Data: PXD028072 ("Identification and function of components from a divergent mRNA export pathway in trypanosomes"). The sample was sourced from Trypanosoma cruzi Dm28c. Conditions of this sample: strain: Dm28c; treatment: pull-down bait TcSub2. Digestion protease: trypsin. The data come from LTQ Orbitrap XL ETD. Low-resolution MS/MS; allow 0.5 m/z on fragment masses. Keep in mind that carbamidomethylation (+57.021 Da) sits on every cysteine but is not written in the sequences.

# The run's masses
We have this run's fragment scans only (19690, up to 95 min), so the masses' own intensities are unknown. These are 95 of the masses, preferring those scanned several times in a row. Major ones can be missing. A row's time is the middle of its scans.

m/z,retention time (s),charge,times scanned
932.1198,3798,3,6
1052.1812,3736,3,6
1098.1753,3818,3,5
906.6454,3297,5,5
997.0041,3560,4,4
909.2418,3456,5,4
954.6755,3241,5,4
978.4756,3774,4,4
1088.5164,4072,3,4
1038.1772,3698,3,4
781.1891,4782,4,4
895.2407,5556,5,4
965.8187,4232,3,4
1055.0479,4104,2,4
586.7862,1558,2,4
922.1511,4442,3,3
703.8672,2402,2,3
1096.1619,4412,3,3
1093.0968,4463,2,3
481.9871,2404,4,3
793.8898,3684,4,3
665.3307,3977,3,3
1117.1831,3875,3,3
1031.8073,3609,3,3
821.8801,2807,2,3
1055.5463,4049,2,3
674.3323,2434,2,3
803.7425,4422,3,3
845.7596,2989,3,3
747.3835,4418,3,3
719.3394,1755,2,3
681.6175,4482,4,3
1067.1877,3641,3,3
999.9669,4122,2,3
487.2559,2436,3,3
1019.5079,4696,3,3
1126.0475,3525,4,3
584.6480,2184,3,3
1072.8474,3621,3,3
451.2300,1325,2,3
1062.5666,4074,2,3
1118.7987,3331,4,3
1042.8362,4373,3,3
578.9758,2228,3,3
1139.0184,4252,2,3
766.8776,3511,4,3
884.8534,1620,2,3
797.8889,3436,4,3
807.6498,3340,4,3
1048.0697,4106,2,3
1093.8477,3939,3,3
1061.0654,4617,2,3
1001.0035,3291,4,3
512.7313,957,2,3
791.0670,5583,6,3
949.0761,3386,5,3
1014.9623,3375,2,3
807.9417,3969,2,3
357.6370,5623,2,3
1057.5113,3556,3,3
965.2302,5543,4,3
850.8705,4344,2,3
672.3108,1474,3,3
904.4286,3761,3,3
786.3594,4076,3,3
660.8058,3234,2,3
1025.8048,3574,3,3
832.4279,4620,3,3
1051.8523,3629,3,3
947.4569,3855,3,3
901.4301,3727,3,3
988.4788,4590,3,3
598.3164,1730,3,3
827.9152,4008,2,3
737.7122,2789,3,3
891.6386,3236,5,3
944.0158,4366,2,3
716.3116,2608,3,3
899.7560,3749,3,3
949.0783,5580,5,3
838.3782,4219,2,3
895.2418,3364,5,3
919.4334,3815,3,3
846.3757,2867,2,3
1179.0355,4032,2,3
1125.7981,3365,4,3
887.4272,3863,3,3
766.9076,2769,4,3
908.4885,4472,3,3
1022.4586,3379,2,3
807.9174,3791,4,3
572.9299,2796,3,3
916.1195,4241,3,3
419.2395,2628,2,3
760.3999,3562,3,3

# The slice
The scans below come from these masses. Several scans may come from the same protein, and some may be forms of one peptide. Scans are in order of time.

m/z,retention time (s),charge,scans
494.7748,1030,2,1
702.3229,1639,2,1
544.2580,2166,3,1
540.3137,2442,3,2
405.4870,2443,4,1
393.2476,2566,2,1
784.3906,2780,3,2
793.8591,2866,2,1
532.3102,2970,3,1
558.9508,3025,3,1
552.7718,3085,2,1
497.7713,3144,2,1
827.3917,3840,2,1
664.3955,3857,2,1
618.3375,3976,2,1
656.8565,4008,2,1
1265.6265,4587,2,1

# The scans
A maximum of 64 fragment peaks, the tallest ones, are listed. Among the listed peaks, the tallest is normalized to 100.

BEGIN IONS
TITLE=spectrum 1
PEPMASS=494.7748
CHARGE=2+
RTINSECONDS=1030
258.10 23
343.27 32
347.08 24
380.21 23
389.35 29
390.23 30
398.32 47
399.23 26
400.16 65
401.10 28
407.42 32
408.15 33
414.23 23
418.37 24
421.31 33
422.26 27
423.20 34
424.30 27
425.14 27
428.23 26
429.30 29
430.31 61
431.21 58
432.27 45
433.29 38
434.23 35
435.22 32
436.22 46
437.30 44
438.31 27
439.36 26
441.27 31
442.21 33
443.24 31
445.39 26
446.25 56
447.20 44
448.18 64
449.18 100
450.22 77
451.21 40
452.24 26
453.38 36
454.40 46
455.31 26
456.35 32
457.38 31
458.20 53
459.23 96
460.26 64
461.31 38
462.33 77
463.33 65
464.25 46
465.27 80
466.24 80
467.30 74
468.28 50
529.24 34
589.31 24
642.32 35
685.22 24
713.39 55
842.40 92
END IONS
Suggested sequence: RKDEIAEK
Reliability: fair, 70%
Identified fragments: [(347.08, "y3"), (460.26, "y4"), (589.31, "y5"), (400.16, "b3"), (529.24, "b4"), (642.32, "b5"), (713.39, "b6"), (842.40, "b7"), (258.10, "y2-H2O")]

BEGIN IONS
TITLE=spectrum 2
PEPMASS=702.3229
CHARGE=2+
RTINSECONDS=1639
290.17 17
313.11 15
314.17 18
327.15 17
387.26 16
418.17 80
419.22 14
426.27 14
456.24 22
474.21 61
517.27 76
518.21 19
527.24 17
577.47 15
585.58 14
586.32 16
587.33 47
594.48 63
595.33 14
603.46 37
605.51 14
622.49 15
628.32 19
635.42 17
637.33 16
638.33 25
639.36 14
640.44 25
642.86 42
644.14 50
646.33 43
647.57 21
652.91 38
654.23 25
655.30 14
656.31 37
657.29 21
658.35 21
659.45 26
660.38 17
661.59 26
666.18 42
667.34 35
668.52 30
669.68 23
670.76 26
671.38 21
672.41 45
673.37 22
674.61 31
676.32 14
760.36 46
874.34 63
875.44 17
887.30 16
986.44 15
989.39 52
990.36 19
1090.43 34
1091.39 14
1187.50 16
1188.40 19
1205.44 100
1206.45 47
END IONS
Suggested sequence: VVDTDNNEVQDR
Reliability: firm, 99%
Identified fragments: [(290.17, "y2"), (418.17, "y3"), (517.27, "y4"), (646.33, "y5"), (760.36, "y6"), (874.34, "y7"), (989.39, "y8"), (1090.43, "y9"), (1205.44, "y10"), (603.46, "y10(2+)"), (652.91, "y11(2+)"), (314.17, "b3"), (644.14, "b6"), (887.30, "b8"), (986.44, "b9"), (628.32, "y5-H2O"), (1187.50, "y10-H2O"), (1188.40, "y10-NH3"), (387.26, "a4"), (419.22, "y3 M+1"), (518.21, "y4 M+1"), (875.44, "y7 M+1"), (990.36, "y8 M+1"), (1091.39, "y9 M+1"), (1206.45, "y10 M+1")]

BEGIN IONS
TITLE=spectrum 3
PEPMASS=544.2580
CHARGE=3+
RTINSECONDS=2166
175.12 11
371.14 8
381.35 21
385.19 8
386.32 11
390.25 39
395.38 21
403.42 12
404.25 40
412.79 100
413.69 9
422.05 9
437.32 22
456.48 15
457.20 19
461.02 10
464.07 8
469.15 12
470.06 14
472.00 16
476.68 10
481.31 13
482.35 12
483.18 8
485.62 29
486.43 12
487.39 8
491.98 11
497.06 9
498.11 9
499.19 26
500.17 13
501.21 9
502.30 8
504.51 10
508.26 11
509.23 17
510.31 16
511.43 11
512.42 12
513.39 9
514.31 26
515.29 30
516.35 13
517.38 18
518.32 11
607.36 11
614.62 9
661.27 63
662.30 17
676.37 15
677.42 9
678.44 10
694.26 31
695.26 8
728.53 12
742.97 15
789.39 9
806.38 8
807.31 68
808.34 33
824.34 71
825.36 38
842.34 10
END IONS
Suggested sequence: SKEFDSIYEEQQK
Reliability: firm, 99%
Identified fragments: [(661.27, "y5"), (824.34, "y6"), (412.79, "y6(2+)"), (469.15, "y7(2+)"), (607.36, "b5"), (694.26, "b6"), (807.31, "b7"), (404.25, "b7(2+)"), (485.62, "b8(2+)"), (742.97, "b12(2+)"), (385.19, "y3-H2O"), (806.38, "y6-H2O"), (515.29, "y12(3+) or y4-NH3"), (662.30, "y5 M+1"), (695.26, "b6 M+1"), (808.34, "b7 M+1"), (825.36, "y6 M+1")]

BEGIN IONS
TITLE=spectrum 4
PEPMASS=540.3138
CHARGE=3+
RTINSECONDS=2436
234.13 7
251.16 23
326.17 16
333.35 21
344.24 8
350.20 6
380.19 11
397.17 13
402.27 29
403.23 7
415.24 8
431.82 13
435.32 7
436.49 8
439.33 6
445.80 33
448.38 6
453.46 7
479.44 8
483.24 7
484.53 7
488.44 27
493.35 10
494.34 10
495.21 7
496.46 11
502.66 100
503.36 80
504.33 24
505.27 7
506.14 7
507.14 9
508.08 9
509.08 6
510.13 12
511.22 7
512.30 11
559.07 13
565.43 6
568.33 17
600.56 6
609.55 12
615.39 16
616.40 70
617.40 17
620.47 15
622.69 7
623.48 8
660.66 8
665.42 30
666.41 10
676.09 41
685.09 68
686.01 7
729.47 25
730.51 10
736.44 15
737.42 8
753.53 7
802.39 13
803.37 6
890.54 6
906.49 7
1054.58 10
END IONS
Suggested sequence: LHEGKPEVIITGLGR
Reliability: firm, 99%
Identified fragments: [(402.27, "y4"), (503.36, "y5"), (616.40, "y6"), (729.47, "y7"), (415.24, "y8(2+)"), (479.44, "y9(2+)"), (1054.58, "y10"), (620.47, "y12(2+)"), (685.09, "y13(2+)"), (753.53, "y14(2+)"), (251.16, "b2"), (380.19, "b3"), (565.43, "b5"), (890.54, "b8"), (445.80, "b8(2+)"), (559.07, "b10(2+)"), (609.55, "b11(2+)"), (676.09, "y13-H2O(2+)"), (493.35, "b9-H2O(2+)"), (502.66, "b9(2+) or y14(3+)"), (403.23, "y4 M+1"), (504.33, "y5 M+1"), (617.40, "y6 M+1"), (730.51, "y7 M+1")]

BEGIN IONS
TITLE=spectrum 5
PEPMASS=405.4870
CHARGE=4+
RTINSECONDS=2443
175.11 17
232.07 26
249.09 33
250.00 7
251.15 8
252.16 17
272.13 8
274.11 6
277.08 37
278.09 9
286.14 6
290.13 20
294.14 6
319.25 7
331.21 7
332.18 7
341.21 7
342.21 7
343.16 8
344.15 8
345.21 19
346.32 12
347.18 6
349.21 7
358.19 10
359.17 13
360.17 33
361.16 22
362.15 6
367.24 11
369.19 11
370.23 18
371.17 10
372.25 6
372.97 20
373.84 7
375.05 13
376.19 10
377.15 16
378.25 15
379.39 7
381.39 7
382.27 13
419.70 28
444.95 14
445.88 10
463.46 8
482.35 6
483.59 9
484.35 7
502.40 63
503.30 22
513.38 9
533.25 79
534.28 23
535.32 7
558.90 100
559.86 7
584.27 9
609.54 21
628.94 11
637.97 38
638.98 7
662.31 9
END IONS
Same neutral mass as scan 4, in a different charge state and at about the same time. Shared peaks include that scan's b2, b10(2+) and b11(2+).
Suggested sequence: LHEGKPEVIITGLGR
Reliability: firm, 98%
Identified fragments: [(175.11, "y1"), (232.07, "y2"), (345.21, "y3"), (251.15, "b2"), (662.31, "b6"), (502.40, "b9(2+)"), (558.90, "b10(2+)"), (609.54, "b11(2+)"), (637.97, "b12(2+)")]

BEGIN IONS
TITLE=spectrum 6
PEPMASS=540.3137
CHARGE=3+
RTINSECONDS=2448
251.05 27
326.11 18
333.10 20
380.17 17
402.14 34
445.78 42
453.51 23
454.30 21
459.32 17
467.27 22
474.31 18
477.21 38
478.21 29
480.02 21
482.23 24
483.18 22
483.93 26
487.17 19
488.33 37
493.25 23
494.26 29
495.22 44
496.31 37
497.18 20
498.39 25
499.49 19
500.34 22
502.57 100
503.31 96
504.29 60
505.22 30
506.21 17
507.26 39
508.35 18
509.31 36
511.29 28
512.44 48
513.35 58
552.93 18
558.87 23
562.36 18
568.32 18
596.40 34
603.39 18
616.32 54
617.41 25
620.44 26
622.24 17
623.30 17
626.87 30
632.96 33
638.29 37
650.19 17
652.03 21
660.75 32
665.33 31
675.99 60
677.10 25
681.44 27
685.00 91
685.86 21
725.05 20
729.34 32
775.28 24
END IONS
Same precursor as scan 4 and at about the same time. Shared peaks include that scan's b8(2+), b10(2+), y4, y5, y6, y7, y12(2+) and y13(2+).
Suggested sequence: LHEGKPEVIITGLGR
Reliability: firm, 99%
Identified fragments: [(402.14, "y4"), (503.31, "y5"), (616.32, "y6"), (729.34, "y7"), (620.44, "y12(2+)"), (685.00, "y13(2+)"), (251.05, "b2"), (380.17, "b3"), (445.78, "b8(2+)"), (558.87, "b10(2+)"), (638.29, "b12(2+)"), (502.57, "b9(2+) or y14(3+)"), (617.41, "y6 M+1")]

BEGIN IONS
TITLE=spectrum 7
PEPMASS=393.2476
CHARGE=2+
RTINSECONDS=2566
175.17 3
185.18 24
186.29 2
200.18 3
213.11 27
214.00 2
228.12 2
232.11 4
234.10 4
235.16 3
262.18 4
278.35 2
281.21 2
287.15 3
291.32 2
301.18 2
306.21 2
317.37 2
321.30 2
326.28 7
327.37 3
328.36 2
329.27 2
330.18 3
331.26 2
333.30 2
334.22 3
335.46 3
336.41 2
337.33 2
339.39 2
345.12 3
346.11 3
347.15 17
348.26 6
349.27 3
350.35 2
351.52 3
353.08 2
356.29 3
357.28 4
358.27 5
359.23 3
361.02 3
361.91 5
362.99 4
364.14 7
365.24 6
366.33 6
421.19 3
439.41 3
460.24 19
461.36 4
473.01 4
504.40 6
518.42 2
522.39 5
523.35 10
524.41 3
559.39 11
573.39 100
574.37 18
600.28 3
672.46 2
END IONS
Suggested sequence: IVLIDGR
Reliability: firm, 99%
Identified fragments: [(175.17, "y1"), (232.11, "y2"), (347.15, "y3"), (460.24, "y4"), (573.39, "y5"), (672.46, "y6"), (213.11, "b2"), (326.28, "b3"), (439.41, "b4"), (185.18, "a2"), (461.36, "y4 M+1"), (574.37, "y5 M+1")]

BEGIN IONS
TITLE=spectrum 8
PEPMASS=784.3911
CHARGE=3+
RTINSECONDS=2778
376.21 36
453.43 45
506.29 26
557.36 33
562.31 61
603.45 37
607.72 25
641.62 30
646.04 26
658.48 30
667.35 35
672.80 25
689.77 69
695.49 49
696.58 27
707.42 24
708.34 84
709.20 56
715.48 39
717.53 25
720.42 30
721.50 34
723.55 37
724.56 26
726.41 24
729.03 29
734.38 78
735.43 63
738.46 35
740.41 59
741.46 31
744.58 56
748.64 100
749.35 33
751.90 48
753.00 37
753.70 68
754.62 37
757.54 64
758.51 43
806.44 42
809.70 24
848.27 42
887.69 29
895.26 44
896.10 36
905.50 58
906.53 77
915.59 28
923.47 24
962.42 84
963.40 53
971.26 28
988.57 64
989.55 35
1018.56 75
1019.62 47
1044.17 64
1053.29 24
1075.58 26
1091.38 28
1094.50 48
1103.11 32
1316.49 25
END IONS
Suggested sequence: GVHVISVNVLGANENNGDGEGATK
Reliability: firm, 99%
Identified fragments: [(376.21, "y4"), (562.31, "y6"), (734.38, "y8"), (848.27, "y9"), (962.42, "y10"), (1091.38, "y11"), (603.45, "y12(2+)"), (667.35, "y14(2+)"), (923.47, "y19(2+)"), (506.29, "b5"), (806.44, "b8"), (905.50, "b9"), (453.43, "b9(2+)"), (1018.56, "b10"), (1075.58, "b11"), (695.49, "b14(2+)"), (809.70, "b16(2+)"), (988.57, "b20(2+)"), (1103.11, "b23(2+)"), (1316.49, "y14-NH3"), (963.40, "y10 M+1"), (1019.62, "b10 M+1")]

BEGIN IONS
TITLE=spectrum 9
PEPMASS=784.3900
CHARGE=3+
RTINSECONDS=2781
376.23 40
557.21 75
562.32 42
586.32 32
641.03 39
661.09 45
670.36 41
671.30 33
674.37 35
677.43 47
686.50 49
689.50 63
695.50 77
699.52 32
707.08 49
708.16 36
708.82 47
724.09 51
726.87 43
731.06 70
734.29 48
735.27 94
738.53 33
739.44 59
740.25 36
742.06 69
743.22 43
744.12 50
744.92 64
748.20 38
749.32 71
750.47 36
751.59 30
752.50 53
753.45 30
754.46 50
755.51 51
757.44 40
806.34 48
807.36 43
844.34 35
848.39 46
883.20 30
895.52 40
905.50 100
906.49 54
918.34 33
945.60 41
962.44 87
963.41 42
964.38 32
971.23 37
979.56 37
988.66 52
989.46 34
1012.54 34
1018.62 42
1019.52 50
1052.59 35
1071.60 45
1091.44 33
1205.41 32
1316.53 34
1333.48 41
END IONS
Same precursor as scan 8 and at about the same time. The peaks in common include that scan's b14(2+), b20(2+), y4, y6, y8, y9, y10 and y11.
Suggested sequence: GVHVISVNVLGANENNGDGEGATK
Reliability: firm, 99%
Identified fragments: [(376.23, "y4"), (562.32, "y6"), (677.43, "y7"), (734.29, "y8"), (848.39, "y9"), (962.44, "y10"), (1091.44, "y11"), (1205.41, "y12"), (1333.48, "y14"), (724.09, "y15(2+)"), (806.34, "b8"), (905.50, "b9"), (1018.62, "b10"), (695.50, "b14(2+)"), (752.50, "b15(2+)"), (895.52, "b18(2+)"), (988.66, "b20(2+)"), (1052.59, "b22(2+)"), (906.49, "b9 M+1"), (963.41, "y10 M+1")]

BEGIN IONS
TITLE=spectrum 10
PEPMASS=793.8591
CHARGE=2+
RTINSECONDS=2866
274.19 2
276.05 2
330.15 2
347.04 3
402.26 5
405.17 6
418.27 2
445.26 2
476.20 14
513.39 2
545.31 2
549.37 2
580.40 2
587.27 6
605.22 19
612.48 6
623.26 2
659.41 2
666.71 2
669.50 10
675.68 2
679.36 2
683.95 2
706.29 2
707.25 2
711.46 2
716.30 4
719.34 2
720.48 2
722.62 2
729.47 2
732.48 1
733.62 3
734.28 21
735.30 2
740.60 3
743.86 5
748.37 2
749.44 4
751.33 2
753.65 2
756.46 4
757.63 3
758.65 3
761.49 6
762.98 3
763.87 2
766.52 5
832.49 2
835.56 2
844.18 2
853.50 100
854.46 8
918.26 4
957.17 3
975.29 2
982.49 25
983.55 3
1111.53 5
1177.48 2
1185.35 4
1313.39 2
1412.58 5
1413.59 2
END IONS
Suggested sequence: (ac)-SCDAEEPSGPIQVR
Reliability: firm, 99%
Identified fragments: [(274.19, "y2"), (402.26, "y3"), (612.48, "y5"), (669.50, "y6"), (756.46, "y7"), (853.50, "y8"), (982.49, "y9"), (1111.53, "y10"), (729.47, "y13(2+)"), (405.17, "b3"), (476.20, "b4"), (605.22, "b5"), (734.28, "b6"), (918.26, "b8"), (1185.35, "b11"), (1412.58, "b13"), (587.27, "b5-H2O"), (716.30, "b6-H2O"), (735.30, "b6 M+1"), (854.46, "y8 M+1"), (983.55, "y9 M+1"), (1413.59, "b13 M+1")]

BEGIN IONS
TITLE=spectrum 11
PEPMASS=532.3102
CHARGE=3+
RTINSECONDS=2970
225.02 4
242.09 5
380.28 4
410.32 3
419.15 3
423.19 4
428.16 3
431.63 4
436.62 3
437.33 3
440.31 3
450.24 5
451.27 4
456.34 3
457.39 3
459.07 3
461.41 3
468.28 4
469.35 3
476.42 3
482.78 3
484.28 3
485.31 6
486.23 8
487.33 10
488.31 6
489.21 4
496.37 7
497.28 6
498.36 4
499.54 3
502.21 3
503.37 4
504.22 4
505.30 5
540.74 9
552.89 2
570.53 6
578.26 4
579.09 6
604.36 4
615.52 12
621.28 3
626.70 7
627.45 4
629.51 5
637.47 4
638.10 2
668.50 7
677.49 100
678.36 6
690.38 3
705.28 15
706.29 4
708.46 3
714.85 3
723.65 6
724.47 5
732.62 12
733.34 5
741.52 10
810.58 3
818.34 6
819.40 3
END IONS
Suggested sequence: IQTIAHLLTAGEVTK
Reliability: good, 95%
Identified fragments: [(604.36, "y6"), (705.28, "y7"), (818.34, "y8"), (677.49, "y13(2+)"), (741.52, "y14(2+)"), (242.09, "b2"), (456.34, "b4"), (732.62, "y14-H2O(2+)"), (487.33, "b9-H2O(2+)"), (706.29, "y7 M+1"), (819.40, "y8 M+1")]

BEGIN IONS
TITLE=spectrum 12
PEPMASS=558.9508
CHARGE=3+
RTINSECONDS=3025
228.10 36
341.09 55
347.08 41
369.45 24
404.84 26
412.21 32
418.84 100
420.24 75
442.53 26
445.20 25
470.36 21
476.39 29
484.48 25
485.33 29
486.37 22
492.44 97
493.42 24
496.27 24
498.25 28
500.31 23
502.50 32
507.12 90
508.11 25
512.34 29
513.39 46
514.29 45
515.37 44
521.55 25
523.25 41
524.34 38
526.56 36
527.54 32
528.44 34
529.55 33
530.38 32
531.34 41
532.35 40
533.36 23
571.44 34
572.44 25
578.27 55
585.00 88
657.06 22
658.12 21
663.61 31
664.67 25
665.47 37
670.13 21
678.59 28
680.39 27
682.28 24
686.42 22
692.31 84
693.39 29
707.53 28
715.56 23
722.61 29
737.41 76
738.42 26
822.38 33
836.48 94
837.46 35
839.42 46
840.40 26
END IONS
Suggested sequence: VRIPDVGVFNACGDR
Reliability: firm, 99%
Identified fragments: [(347.08, "y3"), (507.12, "y4"), (578.27, "y5"), (692.31, "y6"), (839.42, "y7"), (420.24, "y7(2+)"), (498.25, "y9(2+)"), (680.39, "b6"), (737.41, "b7"), (369.45, "b7(2+)"), (836.48, "b8"), (418.84, "b8(2+)"), (492.44, "b9(2+)"), (585.00, "b11(2+)"), (228.10, "a2"), (508.11, "y4 M+1"), (738.42, "b7 M+1"), (837.46, "b8 M+1"), (840.40, "y7 M+1")]

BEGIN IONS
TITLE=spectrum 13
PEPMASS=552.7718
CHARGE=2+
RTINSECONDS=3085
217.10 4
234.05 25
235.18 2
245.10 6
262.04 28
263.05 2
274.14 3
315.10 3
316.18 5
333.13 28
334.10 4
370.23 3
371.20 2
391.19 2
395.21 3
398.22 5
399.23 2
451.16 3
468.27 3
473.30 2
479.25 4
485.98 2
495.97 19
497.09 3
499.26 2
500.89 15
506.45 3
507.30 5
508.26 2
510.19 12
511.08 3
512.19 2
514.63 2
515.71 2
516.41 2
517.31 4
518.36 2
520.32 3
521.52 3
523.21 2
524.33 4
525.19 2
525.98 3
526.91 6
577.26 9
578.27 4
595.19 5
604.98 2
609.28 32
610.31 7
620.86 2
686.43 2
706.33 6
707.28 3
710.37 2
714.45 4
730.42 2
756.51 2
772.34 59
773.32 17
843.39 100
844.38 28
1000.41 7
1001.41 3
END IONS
Suggested sequence: NFAYVDFTK
Reliability: firm, 99%
Identified fragments: [(395.21, "y3"), (510.19, "y4"), (609.28, "y5"), (772.34, "y6"), (843.39, "y7"), (262.04, "b2"), (333.13, "b3"), (595.19, "b5"), (245.10, "b2-NH3"), (315.10, "b3-H2O"), (316.18, "b3-NH3"), (577.26, "b5-H2O"), (234.05, "a2"), (495.97, "y8(2+) or b4"), (511.08, "y4 M+1"), (610.31, "y5 M+1"), (773.32, "y6 M+1"), (844.38, "y7 M+1")]

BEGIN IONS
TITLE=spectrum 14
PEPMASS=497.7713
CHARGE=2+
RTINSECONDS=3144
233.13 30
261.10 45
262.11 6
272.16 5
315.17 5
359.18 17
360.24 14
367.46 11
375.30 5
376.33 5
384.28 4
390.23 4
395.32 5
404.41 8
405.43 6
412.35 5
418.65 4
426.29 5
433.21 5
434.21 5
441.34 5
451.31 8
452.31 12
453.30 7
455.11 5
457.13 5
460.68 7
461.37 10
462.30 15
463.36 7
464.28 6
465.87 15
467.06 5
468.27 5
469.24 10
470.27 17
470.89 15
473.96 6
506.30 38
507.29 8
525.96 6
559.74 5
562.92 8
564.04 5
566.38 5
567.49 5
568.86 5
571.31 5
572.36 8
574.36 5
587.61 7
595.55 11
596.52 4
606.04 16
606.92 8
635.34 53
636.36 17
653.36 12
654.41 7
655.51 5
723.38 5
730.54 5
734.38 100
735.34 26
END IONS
Suggested sequence: LFVEFSPR
Reliability: firm, 99%
Identified fragments: [(272.16, "y2"), (359.18, "y3"), (506.30, "y4"), (635.34, "y5"), (734.38, "y6"), (261.10, "b2"), (360.24, "b3"), (636.36, "b5"), (723.38, "b6"), (233.13, "a2"), (507.29, "y4 M+1"), (735.34, "y6 M+1")]

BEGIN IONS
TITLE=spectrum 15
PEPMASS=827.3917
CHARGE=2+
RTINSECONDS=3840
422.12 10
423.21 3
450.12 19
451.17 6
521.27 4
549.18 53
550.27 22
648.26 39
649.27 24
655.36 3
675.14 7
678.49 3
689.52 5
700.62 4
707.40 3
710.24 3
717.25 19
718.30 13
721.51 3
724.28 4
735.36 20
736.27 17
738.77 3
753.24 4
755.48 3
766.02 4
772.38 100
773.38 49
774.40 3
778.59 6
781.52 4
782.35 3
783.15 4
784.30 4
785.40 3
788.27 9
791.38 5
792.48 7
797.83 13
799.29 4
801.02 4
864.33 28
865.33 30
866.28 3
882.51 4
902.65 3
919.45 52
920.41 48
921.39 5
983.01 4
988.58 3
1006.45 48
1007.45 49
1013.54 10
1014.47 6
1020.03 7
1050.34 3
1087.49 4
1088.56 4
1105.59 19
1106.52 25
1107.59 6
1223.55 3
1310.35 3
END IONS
Suggested sequence: none found

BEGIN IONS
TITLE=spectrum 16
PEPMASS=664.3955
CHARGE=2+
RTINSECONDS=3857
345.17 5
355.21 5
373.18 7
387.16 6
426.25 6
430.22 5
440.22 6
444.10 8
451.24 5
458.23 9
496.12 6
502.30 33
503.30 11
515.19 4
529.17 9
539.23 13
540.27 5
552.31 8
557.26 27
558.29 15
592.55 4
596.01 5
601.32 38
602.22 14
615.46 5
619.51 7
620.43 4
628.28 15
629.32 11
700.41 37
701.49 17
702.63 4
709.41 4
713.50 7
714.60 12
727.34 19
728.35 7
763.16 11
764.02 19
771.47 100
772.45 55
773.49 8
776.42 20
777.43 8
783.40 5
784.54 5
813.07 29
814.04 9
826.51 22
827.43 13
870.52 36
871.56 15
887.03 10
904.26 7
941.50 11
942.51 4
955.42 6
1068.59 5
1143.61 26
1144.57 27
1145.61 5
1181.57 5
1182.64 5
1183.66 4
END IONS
Suggested sequence: AISDAVAVVEILK
Reliability: firm, 99%
Identified fragments: [(373.18, "y3"), (502.30, "y4"), (601.32, "y5"), (700.41, "y6"), (771.47, "y7"), (870.52, "y8"), (941.50, "y9"), (1143.61, "y11"), (387.16, "b4"), (458.23, "b5"), (557.26, "b6"), (628.28, "b7"), (727.34, "b8"), (826.51, "b9"), (955.42, "b10"), (1068.59, "b11"), (1181.57, "b12"), (355.21, "y3-H2O"), (440.22, "b5-H2O"), (539.23, "b6-H2O"), (709.41, "b8-H2O"), (430.22, "a5"), (503.30, "y4 M+1"), (540.27, "b6-H2O M+1"), (602.22, "y5 M+1"), (701.49, "y6 M+1"), (728.35, "b8 M+1"), (772.45, "y7 M+1"), (827.43, "b9 M+1"), (871.56, "y8 M+1"), (942.51, "y9 M+1"), (1182.64, "b12 M+1")]

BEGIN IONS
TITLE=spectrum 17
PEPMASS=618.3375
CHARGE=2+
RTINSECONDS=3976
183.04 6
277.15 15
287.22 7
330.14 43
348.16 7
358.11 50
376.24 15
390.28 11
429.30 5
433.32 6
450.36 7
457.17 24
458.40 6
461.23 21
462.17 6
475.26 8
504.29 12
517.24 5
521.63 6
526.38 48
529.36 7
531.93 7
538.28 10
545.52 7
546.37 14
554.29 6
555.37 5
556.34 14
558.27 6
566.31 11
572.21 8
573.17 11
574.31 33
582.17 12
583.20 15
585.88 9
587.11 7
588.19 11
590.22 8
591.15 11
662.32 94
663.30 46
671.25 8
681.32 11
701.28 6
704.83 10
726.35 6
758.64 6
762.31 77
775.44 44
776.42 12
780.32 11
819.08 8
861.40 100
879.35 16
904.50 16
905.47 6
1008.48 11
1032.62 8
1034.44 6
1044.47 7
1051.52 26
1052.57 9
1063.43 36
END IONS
Suggested sequence: IAFELPDFVGK
Reliability: firm, 99%
Identified fragments: [(450.36, "y4"), (662.32, "y6"), (775.44, "y7"), (904.50, "y8"), (1051.52, "y9"), (526.38, "y9(2+)"), (461.23, "b4"), (574.31, "b5"), (671.25, "b6"), (1032.62, "b9"), (1034.44, "y9-NH3"), (556.34, "b5-H2O"), (462.17, "b4 M+1"), (663.30, "y6 M+1"), (776.42, "y7 M+1"), (1052.57, "y9 M+1")]

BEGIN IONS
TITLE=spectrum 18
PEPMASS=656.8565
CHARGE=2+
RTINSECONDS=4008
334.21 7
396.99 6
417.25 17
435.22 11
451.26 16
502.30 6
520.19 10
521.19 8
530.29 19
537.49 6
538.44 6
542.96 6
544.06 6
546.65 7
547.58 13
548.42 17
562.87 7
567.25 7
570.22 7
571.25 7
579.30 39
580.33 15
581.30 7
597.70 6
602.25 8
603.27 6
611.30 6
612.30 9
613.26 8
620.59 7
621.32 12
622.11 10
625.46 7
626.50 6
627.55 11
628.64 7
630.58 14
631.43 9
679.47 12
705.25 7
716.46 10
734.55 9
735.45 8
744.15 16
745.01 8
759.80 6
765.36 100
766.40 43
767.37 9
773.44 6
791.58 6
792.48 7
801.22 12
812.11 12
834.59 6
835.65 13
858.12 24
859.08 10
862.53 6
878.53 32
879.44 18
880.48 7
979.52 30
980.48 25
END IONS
Suggested sequence: YGLTLWQYLR
Reliability: firm, 99%
Identified fragments: [(451.26, "y3"), (579.30, "y4"), (765.36, "y5"), (878.53, "y6"), (979.52, "y7"), (334.21, "b3"), (435.22, "b4"), (548.42, "b5"), (862.53, "b7"), (417.25, "b4-H2O"), (530.29, "b5-H2O"), (716.46, "b6-H2O"), (580.33, "y4 M+1"), (766.40, "y5 M+1"), (879.44, "y6 M+1")]

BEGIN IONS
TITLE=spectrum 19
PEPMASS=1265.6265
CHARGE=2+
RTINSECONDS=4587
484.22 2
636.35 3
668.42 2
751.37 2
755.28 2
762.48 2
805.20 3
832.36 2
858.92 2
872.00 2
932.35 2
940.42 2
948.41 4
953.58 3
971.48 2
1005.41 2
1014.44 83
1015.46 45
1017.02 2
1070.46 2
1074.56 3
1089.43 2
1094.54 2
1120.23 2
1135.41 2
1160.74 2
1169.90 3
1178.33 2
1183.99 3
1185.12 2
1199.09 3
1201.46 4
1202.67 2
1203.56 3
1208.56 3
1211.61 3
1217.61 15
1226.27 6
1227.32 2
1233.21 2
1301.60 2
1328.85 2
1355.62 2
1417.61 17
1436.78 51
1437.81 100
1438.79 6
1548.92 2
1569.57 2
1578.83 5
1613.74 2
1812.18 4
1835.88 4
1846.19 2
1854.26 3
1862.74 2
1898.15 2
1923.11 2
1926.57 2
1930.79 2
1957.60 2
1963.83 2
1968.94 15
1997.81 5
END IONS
Suggested sequence: unidentified

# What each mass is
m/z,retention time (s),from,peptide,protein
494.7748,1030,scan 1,RKDEIAEK (uncertain),"DNA/RNA-binding protein Alba-like domain-containing protein (A0A2V2V7N5), if the peptide is right"
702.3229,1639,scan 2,VVDTDNNEVQDR,Uncharacterized protein (V5BHS0)
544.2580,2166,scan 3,SKEFDSIYEEQQK,DNA/RNA-binding protein Alba-like domain-containing protein (A0A2V2V7N5)
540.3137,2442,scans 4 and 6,LHEGKPEVIITGLGR,DNA/RNA-binding protein Alba-like domain-containing protein (A0A2V2V7N5)
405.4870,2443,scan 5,LHEGKPEVIITGLGR,DNA/RNA-binding protein Alba-like domain-containing protein (A0A2V2V7N5)
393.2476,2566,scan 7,IVLIDGR,Sm protein B (A0A2V2VT17)
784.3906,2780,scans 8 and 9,GVHVISVNVLGANENNGDGEGATK,Sm protein B (A0A2V2VT17)
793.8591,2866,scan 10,(ac)-SCDAEEPSGPIQVR,DNA/RNA-binding protein Alba-like domain-containing protein (A0A2V2V7N5)
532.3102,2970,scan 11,IQTIAHLLTAGEVTK,RNA-editing substrate-binding complex 6 protein domain-containing protein (V5B510)
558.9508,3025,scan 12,VRIPDVGVFNACGDR,RNA-editing substrate-binding complex 6 protein domain-containing protein (V5B510)
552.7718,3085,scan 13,NFAYVDFTK,DNA/RNA-binding protein Alba-like domain-containing protein (A0A2V2V7N5)
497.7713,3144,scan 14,LFVEFSPR,RNA-editing substrate-binding complex 6 protein domain-containing protein (V5B510)
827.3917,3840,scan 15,unassigned,-
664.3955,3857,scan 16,AISDAVAVVEILK,DNA/RNA-binding protein Alba-like domain-containing protein (A0A2V2V7N5)
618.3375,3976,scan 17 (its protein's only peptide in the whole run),IAFELPDFVGK,Major vault protein (V5B0K2) (rests on one peptide)
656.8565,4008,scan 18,YGLTLWQYLR,Uncharacterized protein (V5BHS0)
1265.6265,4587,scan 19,unassigned,-

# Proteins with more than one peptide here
- Scans 2 and 18: 2 peptides of Uncharacterized protein (TCDM_05913, V5BHS0). These scans cover residues 58-69 and 764-773 of its 1009 residues.
- Scans 3, 4, 5, 6, 10, 13 and 16: 5 peptides of DNA/RNA-binding protein Alba-like domain-containing protein (C4B63_51g842c, A0A2V2V7N5). These scans cover residues 2-15, 22-30, 33-60 and 95-107 of its 117 residues. Scan 1 may belong here too.
- Scans 7, 8 and 9: 2 peptides of Sm protein B (C4B63_9g247, A0A2V2VT17). These scans cover residues 16-22 and 70-93 of its 114 residues.
- Scans 11, 12 and 14: 3 peptides of RNA-editing substrate-binding complex 6 protein domain-containing protein (TCDM_02875, V5B510). These scans cover residues 876-898 and 906-920 of its 1005 residues.